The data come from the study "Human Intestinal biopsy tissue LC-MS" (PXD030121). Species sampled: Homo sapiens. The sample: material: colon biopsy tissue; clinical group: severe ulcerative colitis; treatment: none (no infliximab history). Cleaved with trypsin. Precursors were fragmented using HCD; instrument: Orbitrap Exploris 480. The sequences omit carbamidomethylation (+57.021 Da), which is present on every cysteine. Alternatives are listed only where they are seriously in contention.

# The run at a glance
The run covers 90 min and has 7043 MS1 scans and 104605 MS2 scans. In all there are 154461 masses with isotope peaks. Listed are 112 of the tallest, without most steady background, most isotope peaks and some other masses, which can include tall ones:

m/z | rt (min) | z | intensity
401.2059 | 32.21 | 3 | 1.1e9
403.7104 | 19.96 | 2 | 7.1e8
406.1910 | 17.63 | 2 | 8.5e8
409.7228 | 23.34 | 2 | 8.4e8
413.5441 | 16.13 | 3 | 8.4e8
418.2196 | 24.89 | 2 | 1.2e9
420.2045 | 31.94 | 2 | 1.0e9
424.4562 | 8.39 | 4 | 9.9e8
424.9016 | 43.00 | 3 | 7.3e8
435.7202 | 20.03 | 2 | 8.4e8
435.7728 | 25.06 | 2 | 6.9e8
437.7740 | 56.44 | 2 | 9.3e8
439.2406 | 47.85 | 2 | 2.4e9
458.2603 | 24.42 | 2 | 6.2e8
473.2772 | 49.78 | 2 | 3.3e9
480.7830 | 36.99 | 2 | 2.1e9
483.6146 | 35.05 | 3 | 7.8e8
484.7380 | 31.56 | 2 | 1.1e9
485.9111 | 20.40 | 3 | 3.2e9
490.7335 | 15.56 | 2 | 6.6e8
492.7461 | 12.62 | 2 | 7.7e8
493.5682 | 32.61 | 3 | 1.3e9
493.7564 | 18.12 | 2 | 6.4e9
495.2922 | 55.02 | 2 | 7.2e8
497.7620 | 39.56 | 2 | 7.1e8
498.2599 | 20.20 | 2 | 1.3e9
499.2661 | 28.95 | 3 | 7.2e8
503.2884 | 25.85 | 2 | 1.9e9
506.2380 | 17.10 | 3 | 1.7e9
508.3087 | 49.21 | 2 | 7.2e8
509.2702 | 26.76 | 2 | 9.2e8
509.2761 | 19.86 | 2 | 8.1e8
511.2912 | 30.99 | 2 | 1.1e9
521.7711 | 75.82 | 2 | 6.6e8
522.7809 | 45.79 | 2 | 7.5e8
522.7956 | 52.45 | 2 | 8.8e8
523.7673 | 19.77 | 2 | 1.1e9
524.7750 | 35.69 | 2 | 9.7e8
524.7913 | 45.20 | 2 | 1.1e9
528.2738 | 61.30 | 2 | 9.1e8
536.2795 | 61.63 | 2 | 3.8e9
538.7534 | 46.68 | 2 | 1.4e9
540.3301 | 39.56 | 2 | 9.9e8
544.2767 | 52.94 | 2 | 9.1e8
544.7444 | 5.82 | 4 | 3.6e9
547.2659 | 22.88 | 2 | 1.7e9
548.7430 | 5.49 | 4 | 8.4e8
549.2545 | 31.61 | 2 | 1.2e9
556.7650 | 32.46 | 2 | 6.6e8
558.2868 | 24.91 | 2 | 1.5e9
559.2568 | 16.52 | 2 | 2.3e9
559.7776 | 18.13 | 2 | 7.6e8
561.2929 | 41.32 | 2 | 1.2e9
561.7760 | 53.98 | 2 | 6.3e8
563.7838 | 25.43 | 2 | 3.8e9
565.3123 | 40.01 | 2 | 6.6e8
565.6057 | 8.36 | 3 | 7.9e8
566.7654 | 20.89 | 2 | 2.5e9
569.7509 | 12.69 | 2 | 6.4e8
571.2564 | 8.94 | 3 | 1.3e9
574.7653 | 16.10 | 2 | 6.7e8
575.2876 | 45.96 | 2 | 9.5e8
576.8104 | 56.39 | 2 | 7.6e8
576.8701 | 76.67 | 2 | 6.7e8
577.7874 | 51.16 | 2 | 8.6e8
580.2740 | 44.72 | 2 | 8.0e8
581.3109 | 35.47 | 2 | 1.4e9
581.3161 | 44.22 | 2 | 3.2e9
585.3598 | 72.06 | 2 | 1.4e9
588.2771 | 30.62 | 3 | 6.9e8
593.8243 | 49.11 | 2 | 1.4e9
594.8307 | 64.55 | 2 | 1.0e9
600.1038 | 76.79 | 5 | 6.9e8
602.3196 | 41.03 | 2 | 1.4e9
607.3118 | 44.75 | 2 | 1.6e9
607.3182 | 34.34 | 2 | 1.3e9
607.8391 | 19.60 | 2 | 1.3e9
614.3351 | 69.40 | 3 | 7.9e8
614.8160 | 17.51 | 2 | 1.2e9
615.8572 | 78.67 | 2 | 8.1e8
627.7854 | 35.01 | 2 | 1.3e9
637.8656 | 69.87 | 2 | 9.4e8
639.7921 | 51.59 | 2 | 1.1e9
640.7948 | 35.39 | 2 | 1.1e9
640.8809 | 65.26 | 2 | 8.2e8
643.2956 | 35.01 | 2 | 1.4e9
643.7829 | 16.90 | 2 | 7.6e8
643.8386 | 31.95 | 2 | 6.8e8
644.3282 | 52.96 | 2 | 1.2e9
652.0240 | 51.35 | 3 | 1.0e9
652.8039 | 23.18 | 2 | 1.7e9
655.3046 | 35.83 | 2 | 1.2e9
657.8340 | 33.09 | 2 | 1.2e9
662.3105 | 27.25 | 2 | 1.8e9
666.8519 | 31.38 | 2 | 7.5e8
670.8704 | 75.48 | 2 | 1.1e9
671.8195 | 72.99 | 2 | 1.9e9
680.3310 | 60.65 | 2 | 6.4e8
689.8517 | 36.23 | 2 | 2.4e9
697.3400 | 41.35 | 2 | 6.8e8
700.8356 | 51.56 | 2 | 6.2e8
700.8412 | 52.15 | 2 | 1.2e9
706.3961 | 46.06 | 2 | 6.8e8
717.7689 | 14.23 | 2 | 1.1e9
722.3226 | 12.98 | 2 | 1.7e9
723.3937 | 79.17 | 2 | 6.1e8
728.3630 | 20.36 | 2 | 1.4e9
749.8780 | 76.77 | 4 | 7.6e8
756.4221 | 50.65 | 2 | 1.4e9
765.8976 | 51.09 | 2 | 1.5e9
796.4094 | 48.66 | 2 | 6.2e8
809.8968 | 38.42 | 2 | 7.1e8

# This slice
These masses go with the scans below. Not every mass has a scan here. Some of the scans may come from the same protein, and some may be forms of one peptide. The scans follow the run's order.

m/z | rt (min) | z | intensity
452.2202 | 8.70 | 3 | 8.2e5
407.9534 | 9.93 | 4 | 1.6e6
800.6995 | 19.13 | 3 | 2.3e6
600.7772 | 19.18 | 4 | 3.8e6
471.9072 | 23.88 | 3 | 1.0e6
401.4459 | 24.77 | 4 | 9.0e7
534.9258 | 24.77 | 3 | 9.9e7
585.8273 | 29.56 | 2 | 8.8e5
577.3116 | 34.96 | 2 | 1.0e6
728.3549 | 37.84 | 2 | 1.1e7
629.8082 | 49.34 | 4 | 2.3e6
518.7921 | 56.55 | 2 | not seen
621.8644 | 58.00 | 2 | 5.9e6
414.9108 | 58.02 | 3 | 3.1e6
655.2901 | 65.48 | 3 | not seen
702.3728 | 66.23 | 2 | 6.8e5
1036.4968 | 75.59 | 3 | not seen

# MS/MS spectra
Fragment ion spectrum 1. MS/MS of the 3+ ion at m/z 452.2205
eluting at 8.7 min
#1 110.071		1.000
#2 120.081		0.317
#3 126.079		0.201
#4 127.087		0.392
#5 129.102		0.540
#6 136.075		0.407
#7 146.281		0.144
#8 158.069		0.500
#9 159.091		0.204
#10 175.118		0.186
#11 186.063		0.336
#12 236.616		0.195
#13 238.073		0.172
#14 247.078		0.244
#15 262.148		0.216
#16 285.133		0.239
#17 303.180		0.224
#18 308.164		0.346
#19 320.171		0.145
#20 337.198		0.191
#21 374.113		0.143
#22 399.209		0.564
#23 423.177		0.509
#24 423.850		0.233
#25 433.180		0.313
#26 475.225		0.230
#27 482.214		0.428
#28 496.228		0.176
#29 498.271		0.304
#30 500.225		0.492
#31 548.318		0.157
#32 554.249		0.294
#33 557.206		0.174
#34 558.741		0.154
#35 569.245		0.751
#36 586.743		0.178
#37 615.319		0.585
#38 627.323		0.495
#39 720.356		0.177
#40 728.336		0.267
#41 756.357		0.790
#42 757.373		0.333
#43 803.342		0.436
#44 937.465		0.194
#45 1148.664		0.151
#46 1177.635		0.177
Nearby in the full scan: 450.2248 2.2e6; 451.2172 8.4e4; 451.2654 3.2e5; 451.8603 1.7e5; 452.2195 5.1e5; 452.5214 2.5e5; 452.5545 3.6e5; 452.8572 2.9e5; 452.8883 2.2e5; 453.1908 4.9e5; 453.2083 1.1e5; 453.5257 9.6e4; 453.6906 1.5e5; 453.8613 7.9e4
Fragment annotation: 175.12 (y1 +R); 262.15 (y2 +S); 399.21 (y3 +H); 498.27 (y4 +V); 627.32 (y5 +E); 756.36 (y6 +E); 285.13 (b2 +HF); 500.23 (b4 +NT); 728.34 (b6 +VE); 482.21 (b4-H2O); 110.07 (imm H); 120.08 (imm F)
Best candidate: HFNTVEEVHSR
Probability correct: 99%
Also possible: none
Source protein: Leukocyte elastase inhibitor (SERPINB1, P30740)

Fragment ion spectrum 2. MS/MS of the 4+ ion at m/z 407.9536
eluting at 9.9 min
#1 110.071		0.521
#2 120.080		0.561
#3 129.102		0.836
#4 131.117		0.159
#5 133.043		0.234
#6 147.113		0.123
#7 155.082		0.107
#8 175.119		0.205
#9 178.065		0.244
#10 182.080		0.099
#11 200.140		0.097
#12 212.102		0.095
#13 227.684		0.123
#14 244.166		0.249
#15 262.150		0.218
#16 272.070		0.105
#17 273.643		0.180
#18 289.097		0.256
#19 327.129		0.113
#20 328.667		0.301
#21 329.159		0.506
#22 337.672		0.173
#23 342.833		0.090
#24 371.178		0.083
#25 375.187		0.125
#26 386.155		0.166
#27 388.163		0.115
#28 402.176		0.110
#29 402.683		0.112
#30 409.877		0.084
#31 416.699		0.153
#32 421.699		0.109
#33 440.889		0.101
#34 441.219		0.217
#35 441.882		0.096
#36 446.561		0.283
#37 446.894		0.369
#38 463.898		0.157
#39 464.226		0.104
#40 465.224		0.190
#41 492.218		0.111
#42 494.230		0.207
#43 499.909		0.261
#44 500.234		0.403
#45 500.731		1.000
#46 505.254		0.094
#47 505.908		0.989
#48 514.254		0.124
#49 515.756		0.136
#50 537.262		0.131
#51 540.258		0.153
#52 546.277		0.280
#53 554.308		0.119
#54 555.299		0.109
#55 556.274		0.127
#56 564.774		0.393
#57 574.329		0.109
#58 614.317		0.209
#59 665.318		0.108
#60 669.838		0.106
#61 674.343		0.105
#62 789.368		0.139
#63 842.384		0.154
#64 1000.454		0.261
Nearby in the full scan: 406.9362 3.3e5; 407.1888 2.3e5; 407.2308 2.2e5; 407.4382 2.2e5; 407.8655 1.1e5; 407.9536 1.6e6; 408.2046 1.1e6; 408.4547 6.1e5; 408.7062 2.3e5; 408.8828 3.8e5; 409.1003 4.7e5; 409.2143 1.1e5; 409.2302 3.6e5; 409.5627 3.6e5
Fragment annotation: 175.12 (y1 +R); 262.15 (y2 +S); 546.28 (y4 +HF); 273.64 (y4(2+)); 674.34 (y5 +Q); 337.67 (y5(2+)); 789.37 (y6 +D); 1000.45 (y8 +PN); 500.73 (y8(2+)); 564.77 (y9(2+) +K); 614.32 (y10(2+) +V); 409.88 (y10(3+)); 505.91 (y12(3+) +CQ); 402.18 (b3 +ICQ); 328.67 (y5-H2O(2+)); 329.16 (y5-NH3(2+)); 492.22 (y8-NH3(2+)); 556.27 (y9-NH3(2+)); 669.84 (y11-NH3(2+)); 212.10 (internal PN); 289.10 (internal CQ); 327.13 (internal PND); 388.16 (internal CQV); 110.07 (imm H); 120.08 (imm F); 133.04 (imm C(cam))
Best candidate: ICQVKPNDQHFSR
Probability correct: 99%
Also possible: none
Source protein: Cation-independent mannose-6-phosphate receptor (IGF2R, P11717)

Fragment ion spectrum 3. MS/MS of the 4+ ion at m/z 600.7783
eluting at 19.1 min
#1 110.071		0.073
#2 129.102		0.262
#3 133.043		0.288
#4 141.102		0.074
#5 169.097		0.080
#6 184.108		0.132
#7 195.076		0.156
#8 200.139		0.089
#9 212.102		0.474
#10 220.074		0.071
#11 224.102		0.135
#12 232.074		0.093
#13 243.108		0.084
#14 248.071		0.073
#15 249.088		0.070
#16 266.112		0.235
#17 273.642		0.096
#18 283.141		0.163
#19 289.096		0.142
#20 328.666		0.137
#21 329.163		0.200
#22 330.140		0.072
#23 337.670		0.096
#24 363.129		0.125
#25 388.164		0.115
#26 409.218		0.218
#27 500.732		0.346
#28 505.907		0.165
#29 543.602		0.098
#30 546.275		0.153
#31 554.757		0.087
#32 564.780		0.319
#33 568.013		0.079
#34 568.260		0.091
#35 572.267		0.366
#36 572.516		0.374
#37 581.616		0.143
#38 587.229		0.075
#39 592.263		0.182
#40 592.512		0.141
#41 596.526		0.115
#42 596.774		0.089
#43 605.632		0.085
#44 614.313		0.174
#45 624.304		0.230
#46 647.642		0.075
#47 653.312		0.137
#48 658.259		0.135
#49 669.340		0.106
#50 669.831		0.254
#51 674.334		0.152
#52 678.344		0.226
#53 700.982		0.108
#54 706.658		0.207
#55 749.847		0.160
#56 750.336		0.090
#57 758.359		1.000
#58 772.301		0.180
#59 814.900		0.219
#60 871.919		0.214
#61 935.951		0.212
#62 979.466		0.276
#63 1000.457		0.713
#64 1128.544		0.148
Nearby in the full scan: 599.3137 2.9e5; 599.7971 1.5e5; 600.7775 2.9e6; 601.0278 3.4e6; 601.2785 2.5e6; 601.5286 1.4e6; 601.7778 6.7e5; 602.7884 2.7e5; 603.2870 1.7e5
Relative to scan 2, this peptide measures about 771.30 Da heavier. The peaks in common include that scan's y4(2+), y5, y5(2+), y8, y8(2+), y9(2+), y10(2+) and y12(3+).
Fragment annotation: 409.22 (y3 +FSR); 546.28 (y4 +H); 273.64 (y4(2+)); 674.33 (y5 +Q); 337.67 (y5(2+)); 1000.46 (y8 +PND); 500.73 (y8(2+)); 1128.54 (y9 +K); 564.78 (y9(2+)); 614.31 (y10(2+) +V); 678.34 (y11(2+) +Q); 758.36 (y12(2+) +C); 505.91 (y12(3+)); 814.90 (y13(2+) +I); 543.60 (y13(3+)); 871.92 (y14(2+) +N); 581.62 (y14(3+)); 935.95 (y16(2+) +GA); 624.30 (y16(3+)); 979.47 (y17(2+) +S); 653.31 (y17(3+)); 706.66 (y18(3+) +C); 572.27 (y20(4+) +PA); 212.10 (b2 +NP); 283.14 (b3 +A); 658.26 (b7); 772.30 (b8 +N); 328.67 (y5-H2O(2+)); 669.34 (y11-H2O(2+)); 669.83 (y11-NH3(2+)); 749.85 (y12-NH3(2+)); 195.08 (b2-NH3); 266.11 (b3-NH3); 184.11 (a2); 596.53 (p-NH3(4+)); 141.10 (internal PA-CO); 169.10 (internal PA); 220.07 (internal CS-CO); 232.07 (internal AC); 243.11 (internal GAN); 248.07 (internal CS); 289.10 (internal CQ); 330.14 (internal SGAN); 388.16 (internal NIC); 110.07 (imm H); 133.04 (imm C(cam)); 572.52 (y20(4+) 13C); 596.77 (p-NH3(4+) 13C)
Best candidate: NPACSGANICQVKPNDQHFSR
Probability correct: 98%
Also possible: none
Source protein: Cation-independent mannose-6-phosphate receptor (IGF2R, P11717)

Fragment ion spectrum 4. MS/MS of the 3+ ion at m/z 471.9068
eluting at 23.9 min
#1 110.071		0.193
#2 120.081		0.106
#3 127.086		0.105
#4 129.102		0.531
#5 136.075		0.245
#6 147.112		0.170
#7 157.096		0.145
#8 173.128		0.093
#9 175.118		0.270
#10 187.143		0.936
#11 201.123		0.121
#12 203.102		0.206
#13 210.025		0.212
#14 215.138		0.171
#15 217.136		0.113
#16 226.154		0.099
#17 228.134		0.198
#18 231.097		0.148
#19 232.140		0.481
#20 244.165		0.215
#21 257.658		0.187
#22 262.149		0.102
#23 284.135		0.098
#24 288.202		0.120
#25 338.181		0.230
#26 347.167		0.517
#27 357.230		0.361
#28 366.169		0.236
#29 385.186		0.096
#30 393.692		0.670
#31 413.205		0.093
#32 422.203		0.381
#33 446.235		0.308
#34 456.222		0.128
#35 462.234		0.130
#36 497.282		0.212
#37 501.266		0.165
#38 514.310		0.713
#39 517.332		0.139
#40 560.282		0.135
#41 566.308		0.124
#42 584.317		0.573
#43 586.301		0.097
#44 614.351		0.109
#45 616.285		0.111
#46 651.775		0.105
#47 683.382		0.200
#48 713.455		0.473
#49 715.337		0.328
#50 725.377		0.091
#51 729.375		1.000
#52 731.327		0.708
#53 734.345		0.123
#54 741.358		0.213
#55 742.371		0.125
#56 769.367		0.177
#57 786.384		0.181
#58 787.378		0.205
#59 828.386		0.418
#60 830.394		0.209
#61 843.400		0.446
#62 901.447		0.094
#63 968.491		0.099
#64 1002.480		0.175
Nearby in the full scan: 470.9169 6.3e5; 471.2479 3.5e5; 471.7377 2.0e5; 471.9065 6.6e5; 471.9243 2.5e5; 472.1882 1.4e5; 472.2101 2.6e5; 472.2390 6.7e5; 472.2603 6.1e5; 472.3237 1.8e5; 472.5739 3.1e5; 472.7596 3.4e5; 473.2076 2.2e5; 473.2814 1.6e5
Fragment annotation: 175.12 (y1 +R); 232.14 (y2 +G); 347.17 (y3 +D); 446.24 (y4 +V); 731.33 (y7 +D[-18.0106]TS); 366.17 (y7(2+)); 830.39 (y8 +V); 901.45 (y9 +A); 1002.48 (y10 +T); 226.15 (b2 +KP); 584.32 (b5 +WTA); 683.38 (b6 +V); 968.49 (b9 +D[-18.0106]TS); 566.31 (b5-H2O); 385.19 (internal PWT); 456.22 (internal PWTA)
Best candidate: KPWTAVD[-18.0106]TSVDGR
Probability correct: 35%
Also possible: KPWTAVDT[-18.0106]SVDGR (35%); KPWTAVDTS[-18.0106]VDGR (20%)
The peaks do not settle the modification site.
Source protein: Cation-independent mannose-6-phosphate receptor (IGF2R, P11717)

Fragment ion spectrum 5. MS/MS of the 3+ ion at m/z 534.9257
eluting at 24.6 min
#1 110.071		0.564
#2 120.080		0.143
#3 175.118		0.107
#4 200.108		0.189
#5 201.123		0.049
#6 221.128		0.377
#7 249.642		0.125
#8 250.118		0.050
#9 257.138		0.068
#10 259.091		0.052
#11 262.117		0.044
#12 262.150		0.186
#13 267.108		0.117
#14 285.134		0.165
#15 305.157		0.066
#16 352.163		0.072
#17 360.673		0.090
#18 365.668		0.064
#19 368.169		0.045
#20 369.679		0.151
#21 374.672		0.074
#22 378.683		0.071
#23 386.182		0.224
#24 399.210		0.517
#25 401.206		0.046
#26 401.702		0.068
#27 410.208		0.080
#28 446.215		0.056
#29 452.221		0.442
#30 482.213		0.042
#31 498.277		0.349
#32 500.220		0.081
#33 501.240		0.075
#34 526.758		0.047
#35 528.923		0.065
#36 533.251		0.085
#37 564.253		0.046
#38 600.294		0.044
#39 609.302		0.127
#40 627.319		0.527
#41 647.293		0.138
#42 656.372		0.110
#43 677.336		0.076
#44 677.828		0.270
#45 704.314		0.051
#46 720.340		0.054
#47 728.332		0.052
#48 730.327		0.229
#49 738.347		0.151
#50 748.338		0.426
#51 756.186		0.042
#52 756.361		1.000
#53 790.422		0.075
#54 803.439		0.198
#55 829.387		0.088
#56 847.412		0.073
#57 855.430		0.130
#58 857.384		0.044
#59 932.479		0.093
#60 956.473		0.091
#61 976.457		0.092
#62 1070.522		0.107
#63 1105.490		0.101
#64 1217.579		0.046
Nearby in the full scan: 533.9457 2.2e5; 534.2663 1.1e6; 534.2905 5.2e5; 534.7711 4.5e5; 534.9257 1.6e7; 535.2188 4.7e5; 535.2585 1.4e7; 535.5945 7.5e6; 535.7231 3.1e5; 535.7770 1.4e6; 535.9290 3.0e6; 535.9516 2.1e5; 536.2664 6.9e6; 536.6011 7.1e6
Relative to scan 1, the neutral mass is about 248.12 Da heavier. Shared peaks include scan 1's y1, y2, y3, y4, y5 and y6. Moved by the same mass: scan 1's b2 to 533.25 (b4 here), b4 to 748.34 (b6 here), b6 to 976.46 (b8 here).
Fragment annotation: 175.12 (y1 +R); 262.15 (y2 +S); 399.21 (y3 +H); 200.11 (y3(2+)); 498.28 (y4 +V); 249.64 (y4(2+)); 627.32 (y5 +E); 756.36 (y6 +E); 378.68 (y6(2+)); 855.43 (y7 +V); 956.47 (y8 +T); 1070.52 (y9 +N); 1217.58 (y10 +F); 609.30 (y10(2+)); 677.83 (y11(2+) +H); 452.22 (y11(3+)); 501.24 (y12(3+) +F); 386.18 (b3 +TFH); 533.25 (b4 +F); 647.29 (b5 +N); 748.34 (b6 +T); 374.67 (b6(2+)); 847.41 (b7 +V); 976.46 (b8 +E); 1105.49 (b9 +E); 305.16 (y5-H2O(2+)); 738.35 (y6-H2O); 369.68 (y6-H2O(2+)); 526.76 (y9-H2O(2+)); 600.29 (y10-H2O(2+)); 368.17 (b3-H2O); 730.33 (b6-H2O); 365.67 (b6-H2O(2+)); 221.13 (a2); 720.34 (a6); 528.92 (p-H2O(3+)); 201.12 (internal TV); 257.14 (internal FH-CO); 259.09 (internal EE); 262.12 (internal FN); 285.13 (internal FH); 500.22 (internal HFNT); 110.07 (imm H); 120.08 (imm F)
Best candidate: TFHFNTVEEVHSR
Probability correct: 99%
Also possible: none
Source protein: Leukocyte elastase inhibitor (SERPINB1, P30740)

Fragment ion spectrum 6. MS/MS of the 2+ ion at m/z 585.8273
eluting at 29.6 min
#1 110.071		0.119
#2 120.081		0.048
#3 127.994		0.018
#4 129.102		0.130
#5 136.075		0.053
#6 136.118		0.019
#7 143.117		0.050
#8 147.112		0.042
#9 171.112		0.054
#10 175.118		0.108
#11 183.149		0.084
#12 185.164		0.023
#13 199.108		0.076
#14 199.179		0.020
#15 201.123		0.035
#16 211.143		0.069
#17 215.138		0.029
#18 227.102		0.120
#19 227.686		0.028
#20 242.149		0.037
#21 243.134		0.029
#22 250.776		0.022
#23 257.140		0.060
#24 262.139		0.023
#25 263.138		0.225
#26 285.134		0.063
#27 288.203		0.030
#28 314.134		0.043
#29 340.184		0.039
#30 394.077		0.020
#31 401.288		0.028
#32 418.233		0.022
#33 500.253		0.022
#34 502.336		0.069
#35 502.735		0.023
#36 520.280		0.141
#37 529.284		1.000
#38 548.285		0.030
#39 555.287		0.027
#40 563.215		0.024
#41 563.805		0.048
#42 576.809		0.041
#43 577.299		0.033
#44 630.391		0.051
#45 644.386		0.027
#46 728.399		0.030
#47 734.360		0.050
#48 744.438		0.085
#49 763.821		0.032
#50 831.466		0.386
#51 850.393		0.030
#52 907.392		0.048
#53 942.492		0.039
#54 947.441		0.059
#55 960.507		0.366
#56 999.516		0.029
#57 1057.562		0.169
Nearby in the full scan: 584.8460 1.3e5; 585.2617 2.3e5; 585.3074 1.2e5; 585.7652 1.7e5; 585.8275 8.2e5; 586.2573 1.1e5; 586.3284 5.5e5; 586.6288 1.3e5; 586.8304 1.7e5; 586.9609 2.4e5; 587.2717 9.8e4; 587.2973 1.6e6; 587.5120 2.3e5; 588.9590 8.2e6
Fragment annotation: 175.12 (y1 +R); 288.20 (y2 +L); 401.29 (y3 +L); 502.34 (y4 +T); 630.39 (y5 +Q); 744.44 (y6 +N); 831.47 (y7 +S); 960.51 (y8 +E); 1057.56 (y9 +P); 529.28 (y9(2+)); 211.14 (b2 +LP); 340.18 (b3 +E); 942.49 (y8-H2O); 520.28 (y9-H2O(2+)); 183.15 (a2); 199.11 (internal PE-CO); 215.14 (internal TL); 227.10 (internal PE); 314.13 (internal PES)
Best candidate: LPESNQTLLR
Probability correct: 99%
Also possible: none
Source protein: Tubulin-specific chaperone D (TBCD, Q9BTW9)

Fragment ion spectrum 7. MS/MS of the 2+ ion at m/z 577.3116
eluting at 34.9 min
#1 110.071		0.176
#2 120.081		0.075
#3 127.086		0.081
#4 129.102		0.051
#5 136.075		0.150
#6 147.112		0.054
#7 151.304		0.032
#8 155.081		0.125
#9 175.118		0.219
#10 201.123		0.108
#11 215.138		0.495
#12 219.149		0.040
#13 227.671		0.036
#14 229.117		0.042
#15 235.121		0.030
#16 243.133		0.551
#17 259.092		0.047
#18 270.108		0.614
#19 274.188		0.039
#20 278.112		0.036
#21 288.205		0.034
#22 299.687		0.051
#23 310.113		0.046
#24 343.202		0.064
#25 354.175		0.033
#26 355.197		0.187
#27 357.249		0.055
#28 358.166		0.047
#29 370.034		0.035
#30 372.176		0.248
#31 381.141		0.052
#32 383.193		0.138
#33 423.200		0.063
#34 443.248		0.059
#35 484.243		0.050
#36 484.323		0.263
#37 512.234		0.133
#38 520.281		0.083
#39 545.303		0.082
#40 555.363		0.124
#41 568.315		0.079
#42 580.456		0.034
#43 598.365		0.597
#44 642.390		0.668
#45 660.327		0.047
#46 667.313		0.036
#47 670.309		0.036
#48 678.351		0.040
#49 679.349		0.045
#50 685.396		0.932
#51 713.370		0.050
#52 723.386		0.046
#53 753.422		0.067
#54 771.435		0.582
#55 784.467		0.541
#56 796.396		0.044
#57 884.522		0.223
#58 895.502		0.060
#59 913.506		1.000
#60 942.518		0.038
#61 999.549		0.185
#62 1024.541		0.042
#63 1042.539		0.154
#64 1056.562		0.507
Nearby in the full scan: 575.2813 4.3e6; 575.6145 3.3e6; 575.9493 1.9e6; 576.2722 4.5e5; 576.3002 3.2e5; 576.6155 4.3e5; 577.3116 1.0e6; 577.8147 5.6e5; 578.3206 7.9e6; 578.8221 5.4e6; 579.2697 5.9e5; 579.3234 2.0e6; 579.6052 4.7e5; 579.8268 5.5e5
Fragment annotation: 175.12 (y1 +R); 288.21 (y2 +L); 484.32 (y4 +PV); 555.36 (y5 +A); 642.39 (y6 +S); 771.44 (y7 +E); 884.52 (y8 +L); 999.55 (y9 +D); 1056.56 (y10 +G); 155.08 (b2 +PG); 270.11 (b3 +D); 383.19 (b4 +L); 512.23 (b5 +E); 670.31 (b7 +SA); 753.42 (y7-H2O); 520.28 (y10-NH3(2+)); 127.09 (a2); 355.20 (a4); 484.24 (a5); 568.32 (p-H2O(2+))
Best candidate: PGDLESAPVLR
Probability correct: 99%
Also possible: none
Source protein: Cation-independent mannose-6-phosphate receptor (IGF2R, P11717)

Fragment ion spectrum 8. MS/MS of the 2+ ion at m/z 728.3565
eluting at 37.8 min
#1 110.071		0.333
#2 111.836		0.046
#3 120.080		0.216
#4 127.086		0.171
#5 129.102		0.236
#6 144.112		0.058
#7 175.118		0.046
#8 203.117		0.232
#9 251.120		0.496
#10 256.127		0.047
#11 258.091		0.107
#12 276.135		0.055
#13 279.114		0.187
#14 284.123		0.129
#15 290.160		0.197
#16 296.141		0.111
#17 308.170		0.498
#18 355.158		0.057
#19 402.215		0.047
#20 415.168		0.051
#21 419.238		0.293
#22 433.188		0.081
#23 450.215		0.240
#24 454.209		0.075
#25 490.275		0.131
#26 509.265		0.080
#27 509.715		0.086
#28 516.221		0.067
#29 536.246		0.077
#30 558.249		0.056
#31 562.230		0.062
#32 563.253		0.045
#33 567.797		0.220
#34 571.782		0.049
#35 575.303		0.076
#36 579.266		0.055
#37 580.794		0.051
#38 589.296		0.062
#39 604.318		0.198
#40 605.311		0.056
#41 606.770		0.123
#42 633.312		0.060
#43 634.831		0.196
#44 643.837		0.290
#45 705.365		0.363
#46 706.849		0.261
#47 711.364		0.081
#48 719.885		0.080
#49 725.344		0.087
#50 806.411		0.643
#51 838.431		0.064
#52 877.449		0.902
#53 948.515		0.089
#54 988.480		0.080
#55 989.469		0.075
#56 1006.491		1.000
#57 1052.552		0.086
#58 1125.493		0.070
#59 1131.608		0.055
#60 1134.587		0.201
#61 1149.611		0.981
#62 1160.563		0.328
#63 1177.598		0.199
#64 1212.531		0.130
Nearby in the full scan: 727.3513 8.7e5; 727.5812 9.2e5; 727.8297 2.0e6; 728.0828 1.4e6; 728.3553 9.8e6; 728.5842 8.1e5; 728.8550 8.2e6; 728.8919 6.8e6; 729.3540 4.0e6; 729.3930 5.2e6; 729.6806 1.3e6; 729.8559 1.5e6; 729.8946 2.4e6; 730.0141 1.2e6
Fragment annotation: 175.12 (y1 +R); 419.24 (y3 +PF); 490.28 (y4 +A); 604.32 (y5 +N); 705.37 (y6 +T); 806.41 (y7 +T); 877.45 (y8 +A); 1006.49 (y9 +E); 1177.60 (y10 +K[+43.0058]); 589.30 (y10(2+)); 279.11 (b2 +FM); 450.22 (b3 +K[+43.0058]); 402.22 (y3-NH3); 988.48 (y9-H2O); 989.47 (y9-NH3); 1160.56 (y10-NH3); 433.19 (b3-NH3); 562.23 (b4-NH3); 251.12 (a2); 120.08 (imm F)
Best candidate: FMK[+43.0058]EATTNAPFR
Probability correct: 80%
Also possible: [+43.0058]-FMKEATTNAPFR (5%)
The peaks do not settle the modification site.
Source protein: Leukocyte elastase inhibitor (SERPINB1, P30740)

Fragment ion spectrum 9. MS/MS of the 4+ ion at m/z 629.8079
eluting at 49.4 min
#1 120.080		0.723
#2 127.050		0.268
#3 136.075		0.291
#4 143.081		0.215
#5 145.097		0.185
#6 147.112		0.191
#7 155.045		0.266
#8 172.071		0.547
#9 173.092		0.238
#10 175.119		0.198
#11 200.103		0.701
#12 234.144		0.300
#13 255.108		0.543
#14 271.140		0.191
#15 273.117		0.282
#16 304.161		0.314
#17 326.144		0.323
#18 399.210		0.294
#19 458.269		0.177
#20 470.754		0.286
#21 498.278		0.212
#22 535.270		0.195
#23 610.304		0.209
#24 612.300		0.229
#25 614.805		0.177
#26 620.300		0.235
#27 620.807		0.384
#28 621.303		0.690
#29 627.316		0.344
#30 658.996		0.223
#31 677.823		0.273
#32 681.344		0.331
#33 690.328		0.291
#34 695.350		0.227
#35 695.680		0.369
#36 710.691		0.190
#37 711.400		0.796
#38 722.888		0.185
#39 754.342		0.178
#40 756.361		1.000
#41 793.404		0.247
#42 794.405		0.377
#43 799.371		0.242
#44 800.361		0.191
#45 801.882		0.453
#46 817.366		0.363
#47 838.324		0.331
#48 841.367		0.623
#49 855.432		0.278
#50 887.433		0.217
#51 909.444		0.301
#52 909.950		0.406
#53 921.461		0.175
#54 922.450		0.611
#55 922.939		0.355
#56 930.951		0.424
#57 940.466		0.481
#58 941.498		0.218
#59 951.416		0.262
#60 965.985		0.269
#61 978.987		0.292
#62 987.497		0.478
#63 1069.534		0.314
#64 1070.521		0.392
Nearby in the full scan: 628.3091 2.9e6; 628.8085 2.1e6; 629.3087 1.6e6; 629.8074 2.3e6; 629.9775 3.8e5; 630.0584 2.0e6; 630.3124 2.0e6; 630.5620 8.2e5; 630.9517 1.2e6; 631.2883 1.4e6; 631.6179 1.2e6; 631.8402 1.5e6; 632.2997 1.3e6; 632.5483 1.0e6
Relative to scan 5, this peptide measures about 913.45 Da heavier. Recurring here: scan 5's y1, y3, y4, y5, y6, y7, y9 and y11(2+).
Fragment annotation: 175.12 (y1 +R); 399.21 (y3 +HS); 498.28 (y4 +V); 627.32 (y5 +E); 756.36 (y6 +E); 855.43 (y7 +V); 1070.52 (y9 +NT); 677.82 (y11(2+) +HF); 801.88 (y13(2+) +TF); 887.43 (y14(2+) +K[+43.0058]); 930.95 (y15(2+) +S); 987.50 (y16(2+) +L); 172.07 (b2 +GN); 273.12 (b3 +T); 922.45 (y15-NH3(2+)); 978.99 (y16-NH3(2+)); 155.05 (b2-NH3); 255.11 (b3-H2O); 326.14 (b4-H2O); 271.14 (internal AAQ); 120.08 (imm F)
Best candidate: GNTAAQLSK[+43.0058]TFHFNTVEEVHSR
Probability correct: 90%
Also possible: none
Source protein: Leukocyte elastase inhibitor (SERPINB1, P30740)

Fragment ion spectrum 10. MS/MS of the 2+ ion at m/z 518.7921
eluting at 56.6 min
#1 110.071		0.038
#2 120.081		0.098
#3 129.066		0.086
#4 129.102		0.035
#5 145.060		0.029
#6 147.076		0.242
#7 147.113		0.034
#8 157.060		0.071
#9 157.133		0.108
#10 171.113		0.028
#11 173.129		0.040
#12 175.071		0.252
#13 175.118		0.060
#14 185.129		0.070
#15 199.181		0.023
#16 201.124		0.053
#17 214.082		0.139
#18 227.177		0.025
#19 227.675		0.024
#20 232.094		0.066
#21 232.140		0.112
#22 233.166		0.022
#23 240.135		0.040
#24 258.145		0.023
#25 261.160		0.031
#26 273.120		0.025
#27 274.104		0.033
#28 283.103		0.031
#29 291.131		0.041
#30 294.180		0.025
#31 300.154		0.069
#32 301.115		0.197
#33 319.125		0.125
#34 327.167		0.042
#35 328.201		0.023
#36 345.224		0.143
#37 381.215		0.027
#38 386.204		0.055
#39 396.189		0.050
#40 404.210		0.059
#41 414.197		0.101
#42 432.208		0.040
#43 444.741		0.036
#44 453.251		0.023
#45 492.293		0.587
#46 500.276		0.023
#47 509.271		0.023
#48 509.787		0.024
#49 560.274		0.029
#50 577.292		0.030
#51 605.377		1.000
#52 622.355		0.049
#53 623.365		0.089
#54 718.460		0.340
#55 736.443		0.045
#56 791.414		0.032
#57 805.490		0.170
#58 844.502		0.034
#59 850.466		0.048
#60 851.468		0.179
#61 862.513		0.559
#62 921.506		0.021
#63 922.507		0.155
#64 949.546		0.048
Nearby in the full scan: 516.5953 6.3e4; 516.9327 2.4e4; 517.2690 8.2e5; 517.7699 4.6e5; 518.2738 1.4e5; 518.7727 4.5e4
Fragment annotation: 175.12 (y1 +R); 232.14 (y2 +G); 345.22 (y3 +L); 492.29 (y4 +F); 605.38 (y5 +L); 718.46 (y6 +I); 805.49 (y7 +S); 862.51 (y8 +G); 949.55 (y9 +S); 175.07 (b2 +SS); 232.09 (b3 +G); 319.13 (b4 +S); 432.21 (b5 +I); 328.20 (y3-NH3); 844.50 (y8-H2O); 157.06 (b2-H2O); 214.08 (b3-H2O); 301.12 (b4-H2O); 414.20 (b5-H2O); 147.08 (a2); 291.13 (a4); 404.21 (a5); 509.79 (p-H2O(2+)); 145.06 (internal SG); 171.11 (internal LG); 173.13 (internal SI-CO); 199.18 (internal IL-CO); 201.12 (internal SI); 227.18 (internal IL); 233.17 (internal LF-CO); 240.14 (internal GSI-H2O); 258.15 (internal GSI); 261.16 (internal LF); 120.08 (imm F)
Best candidate: SSGSILFLGR
Probability correct: 99%
Also possible: none
Source protein: Leukocyte elastase inhibitor (SERPINB1, P30740)

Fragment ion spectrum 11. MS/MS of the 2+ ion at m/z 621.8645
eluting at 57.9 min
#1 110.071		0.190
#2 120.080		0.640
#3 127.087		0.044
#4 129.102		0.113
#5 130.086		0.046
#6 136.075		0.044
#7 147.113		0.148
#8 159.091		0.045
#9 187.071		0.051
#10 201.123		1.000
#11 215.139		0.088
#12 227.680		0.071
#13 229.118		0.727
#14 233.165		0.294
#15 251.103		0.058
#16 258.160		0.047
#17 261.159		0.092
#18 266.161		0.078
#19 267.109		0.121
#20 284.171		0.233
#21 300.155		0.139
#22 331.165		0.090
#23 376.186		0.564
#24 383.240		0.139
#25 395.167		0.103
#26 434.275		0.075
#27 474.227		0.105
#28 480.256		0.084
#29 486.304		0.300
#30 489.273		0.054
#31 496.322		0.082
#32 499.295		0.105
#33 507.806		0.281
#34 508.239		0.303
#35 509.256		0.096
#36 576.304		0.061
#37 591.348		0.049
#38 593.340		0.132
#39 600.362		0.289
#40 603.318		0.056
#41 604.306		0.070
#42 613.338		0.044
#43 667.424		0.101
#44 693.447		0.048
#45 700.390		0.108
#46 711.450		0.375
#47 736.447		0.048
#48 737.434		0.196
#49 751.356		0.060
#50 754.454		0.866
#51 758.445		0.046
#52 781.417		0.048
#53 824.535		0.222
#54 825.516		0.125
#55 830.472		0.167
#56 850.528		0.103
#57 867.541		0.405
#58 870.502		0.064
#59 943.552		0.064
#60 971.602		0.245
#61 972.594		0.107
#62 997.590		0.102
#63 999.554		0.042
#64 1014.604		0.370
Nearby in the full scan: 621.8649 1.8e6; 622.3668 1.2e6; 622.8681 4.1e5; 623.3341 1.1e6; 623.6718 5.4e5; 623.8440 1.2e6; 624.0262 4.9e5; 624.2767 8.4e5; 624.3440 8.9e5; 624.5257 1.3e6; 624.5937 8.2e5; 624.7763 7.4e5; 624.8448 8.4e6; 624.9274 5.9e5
Fragment annotation: 147.11 (y1 +K); 284.17 (y2 +H); 383.24 (y3 +V); 496.32 (y4 +I); 667.42 (y5 +K[+43.0058]); 754.45 (y6 +S); 867.54 (y7 +I); 434.28 (y7(2+)); 1014.60 (y8 +F); 507.81 (y8(2+)); 229.12 (b2 +DI); 376.19 (b3 +F); 489.27 (b4 +I); 576.30 (b5 +S); 129.10 (y1-H2O); 130.09 (y1-NH3); 266.16 (y2-H2O); 736.45 (y6-H2O); 737.43 (y6-NH3); 997.59 (y8-NH3); 499.30 (y8-NH3(2+)); 201.12 (a2); 233.17 (internal IF-CO); 261.16 (internal IF); 110.07 (imm H); 120.08 (imm F)
Best candidate: DIFISK[+43.0058]IVHK
Probability correct: 90%
Also possible: none
Source protein: Leukocyte elastase inhibitor (SERPINB1, P30740)

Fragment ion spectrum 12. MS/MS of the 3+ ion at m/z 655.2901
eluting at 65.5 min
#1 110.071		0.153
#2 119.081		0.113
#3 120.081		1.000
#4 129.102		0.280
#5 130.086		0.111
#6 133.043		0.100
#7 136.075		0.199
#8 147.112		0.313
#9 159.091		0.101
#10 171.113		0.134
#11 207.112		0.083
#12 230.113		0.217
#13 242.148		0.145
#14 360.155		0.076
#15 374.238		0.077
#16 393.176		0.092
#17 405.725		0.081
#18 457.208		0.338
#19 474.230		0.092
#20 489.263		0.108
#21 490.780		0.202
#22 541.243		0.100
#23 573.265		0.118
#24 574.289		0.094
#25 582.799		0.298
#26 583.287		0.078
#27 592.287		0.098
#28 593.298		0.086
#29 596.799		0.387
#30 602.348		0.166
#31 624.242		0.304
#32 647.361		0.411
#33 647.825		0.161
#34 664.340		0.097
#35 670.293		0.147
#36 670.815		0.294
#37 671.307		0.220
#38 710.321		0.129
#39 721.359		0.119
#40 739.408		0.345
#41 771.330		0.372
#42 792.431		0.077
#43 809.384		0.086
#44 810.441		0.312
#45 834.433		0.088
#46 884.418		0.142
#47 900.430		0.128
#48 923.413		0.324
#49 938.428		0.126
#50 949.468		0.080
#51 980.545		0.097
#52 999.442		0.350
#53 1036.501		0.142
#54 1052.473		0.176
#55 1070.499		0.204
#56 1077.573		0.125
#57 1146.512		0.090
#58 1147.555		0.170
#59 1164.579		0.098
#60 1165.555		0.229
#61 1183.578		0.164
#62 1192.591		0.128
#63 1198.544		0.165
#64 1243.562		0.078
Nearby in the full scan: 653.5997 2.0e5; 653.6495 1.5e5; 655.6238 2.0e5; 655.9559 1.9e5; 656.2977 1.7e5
Fragment annotation: 147.11 (y1 +K); 541.24 (y4 +CSF); 771.33 (y6 +TE); 884.42 (y7 +L); 999.44 (y8 +D); 1146.51 (y9 +F); 1243.56 (y10 +P); 670.82 (y11(2+) +P); 230.11 (b2 +TQ); 393.18 (b3 +Y); 624.24 (b5 +AC); 129.10 (y1-H2O); 130.09 (y1-NH3); 360.16 (internal PFD); 457.21 (internal PPFD); 574.29 (internal PFDLT); 120.08 (imm F); 133.04 (imm C(cam)); 136.08 (imm Y)
Best candidate: TQYACPPFDLTECSFK
Probability correct: 99%
Also possible: none
Source protein: Cation-independent mannose-6-phosphate receptor (IGF2R, P11717)

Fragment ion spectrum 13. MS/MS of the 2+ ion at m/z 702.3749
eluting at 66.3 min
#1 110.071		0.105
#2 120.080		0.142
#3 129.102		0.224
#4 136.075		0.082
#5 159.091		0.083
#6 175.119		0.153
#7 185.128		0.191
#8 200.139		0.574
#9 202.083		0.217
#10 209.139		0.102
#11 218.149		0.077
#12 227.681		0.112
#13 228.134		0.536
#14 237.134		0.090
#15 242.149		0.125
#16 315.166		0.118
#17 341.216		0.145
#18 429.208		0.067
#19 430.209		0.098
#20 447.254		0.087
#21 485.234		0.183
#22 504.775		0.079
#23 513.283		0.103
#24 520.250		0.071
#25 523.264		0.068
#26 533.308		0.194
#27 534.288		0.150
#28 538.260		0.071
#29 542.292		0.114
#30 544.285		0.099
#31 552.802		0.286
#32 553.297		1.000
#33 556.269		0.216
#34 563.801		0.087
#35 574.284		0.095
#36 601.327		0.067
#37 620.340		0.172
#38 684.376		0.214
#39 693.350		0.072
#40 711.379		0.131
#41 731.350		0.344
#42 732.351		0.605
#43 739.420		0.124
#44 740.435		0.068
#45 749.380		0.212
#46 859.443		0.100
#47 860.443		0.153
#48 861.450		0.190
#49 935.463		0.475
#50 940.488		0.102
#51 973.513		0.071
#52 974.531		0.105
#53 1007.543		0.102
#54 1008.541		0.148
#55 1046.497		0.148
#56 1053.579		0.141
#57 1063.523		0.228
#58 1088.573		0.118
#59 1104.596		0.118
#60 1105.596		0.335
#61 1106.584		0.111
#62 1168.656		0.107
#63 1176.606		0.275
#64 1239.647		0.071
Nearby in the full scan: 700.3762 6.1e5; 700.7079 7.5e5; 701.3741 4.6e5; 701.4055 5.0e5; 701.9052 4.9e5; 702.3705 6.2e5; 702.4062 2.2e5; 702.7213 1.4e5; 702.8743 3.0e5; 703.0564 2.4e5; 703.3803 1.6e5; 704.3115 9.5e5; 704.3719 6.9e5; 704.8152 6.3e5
Fragment annotation: 218.15 (y2 +AK); 533.31 (y5 +PAF); 620.34 (y6 +S); 749.38 (y7 +E); 935.46 (y8 +W); 1063.52 (y9 +Q); 1176.61 (y10 +L); 228.13 (b2 +NI); 341.22 (b3 +L); 129.10 (y1-H2O); 732.35 (y7-NH3); 1046.50 (y9-NH3); 523.26 (y9-H2O(2+)); 200.14 (a2); 120.08 (imm F); 159.09 (imm W)
Best candidate: NILQWESPAFAK
Probability correct: 90%
Also possible: none
Source protein: Interleukin-10 receptor subunit beta (IL10RB, Q08334)

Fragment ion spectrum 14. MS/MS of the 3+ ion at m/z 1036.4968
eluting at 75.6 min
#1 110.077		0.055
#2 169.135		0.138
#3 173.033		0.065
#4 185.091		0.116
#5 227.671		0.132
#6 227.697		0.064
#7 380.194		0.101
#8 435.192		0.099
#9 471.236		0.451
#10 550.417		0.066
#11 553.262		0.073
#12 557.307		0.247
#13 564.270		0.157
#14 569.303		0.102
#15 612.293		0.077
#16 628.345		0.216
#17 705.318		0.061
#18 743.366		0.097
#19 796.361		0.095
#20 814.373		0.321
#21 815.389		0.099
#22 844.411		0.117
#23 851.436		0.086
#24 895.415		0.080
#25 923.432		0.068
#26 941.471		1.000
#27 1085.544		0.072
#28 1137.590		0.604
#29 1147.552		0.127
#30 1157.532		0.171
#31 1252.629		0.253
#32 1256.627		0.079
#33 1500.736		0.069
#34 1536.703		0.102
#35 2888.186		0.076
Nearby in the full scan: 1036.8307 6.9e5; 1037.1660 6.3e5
Fragment annotation: 557.31 (y5); 628.35 (y6 +A); 743.37 (y7 +D); 844.41 (y8 +T); 941.47 (y9 +P); 471.24 (y9(2+)); 1137.59 (y11 +PV); 569.30 (y11(2+)); 1252.63 (y12 +D); 1500.74 (y14 +TF); 1147.55 (y22(2+)); 435.19 (b4); 814.37 (b8); 1536.70 (b15); 796.36 (b8-H2O); 185.09 (internal PS); 380.19 (internal PGPQ)
Best candidate: SYPSPGPQPPGPSWTATFDPVPTDAPTSPR
Probability correct: 90%
Also possible: none
Source protein: Serine/threonine-protein phosphatase 6 regulatory subunit 1 (PPP6R1, Q9UPN7)

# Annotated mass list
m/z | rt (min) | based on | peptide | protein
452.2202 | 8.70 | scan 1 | HFNTVEEVHSR | SERPINB1
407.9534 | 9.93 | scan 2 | ICQVKPNDQHFSR | IGF2R
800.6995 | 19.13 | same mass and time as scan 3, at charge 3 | NPACSGANICQVKPNDQHFSR | IGF2R
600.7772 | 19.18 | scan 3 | NPACSGANICQVKPNDQHFSR | IGF2R
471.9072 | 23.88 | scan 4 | KPWTAVD[-18.0106]TSVDGR (site uncertain) | IGF2R
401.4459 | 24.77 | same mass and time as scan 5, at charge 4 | TFHFNTVEEVHSR | SERPINB1
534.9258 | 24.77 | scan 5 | TFHFNTVEEVHSR | SERPINB1
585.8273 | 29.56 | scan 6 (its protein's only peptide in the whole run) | LPESNQTLLR | TBCD (rests on one peptide)
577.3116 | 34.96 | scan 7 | PGDLESAPVLR | IGF2R
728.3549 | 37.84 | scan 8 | FMK[+43.0058]EATTNAPFR (site uncertain) | SERPINB1
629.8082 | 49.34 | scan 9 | GNTAAQLSK[+43.0058]TFHFNTVEEVHSR | SERPINB1
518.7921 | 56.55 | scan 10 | SSGSILFLGR | SERPINB1
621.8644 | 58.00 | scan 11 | DIFISK[+43.0058]IVHK | SERPINB1
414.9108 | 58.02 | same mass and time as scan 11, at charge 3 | DIFISK[+43.0058]IVHK | SERPINB1
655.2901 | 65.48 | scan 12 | TQYACPPFDLTECSFK | IGF2R
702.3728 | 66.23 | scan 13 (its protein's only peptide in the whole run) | NILQWESPAFAK | IL10RB (rests on one peptide)
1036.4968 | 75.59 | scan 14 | SYPSPGPQPPGPSWTATFDPVPTDAPTSPR | PPP6R1

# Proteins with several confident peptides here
- Scans 1, 5, 8, 9, 10 and 11: 6 peptides of Leukocyte elastase inhibitor (SERPINB1, P30740). These scans cover residues 48-69, 175-186, 312-321 and 366-375 of its 379 residues.
- Scans 2, 3, 4, 7 and 12: 5 peptides of Cation-independent mannose-6-phosphate receptor (IGF2R, P11717). These scans cover residues 588-598, 1104-1116, 1357-1372 and 2185-2205 of its 2491 residues.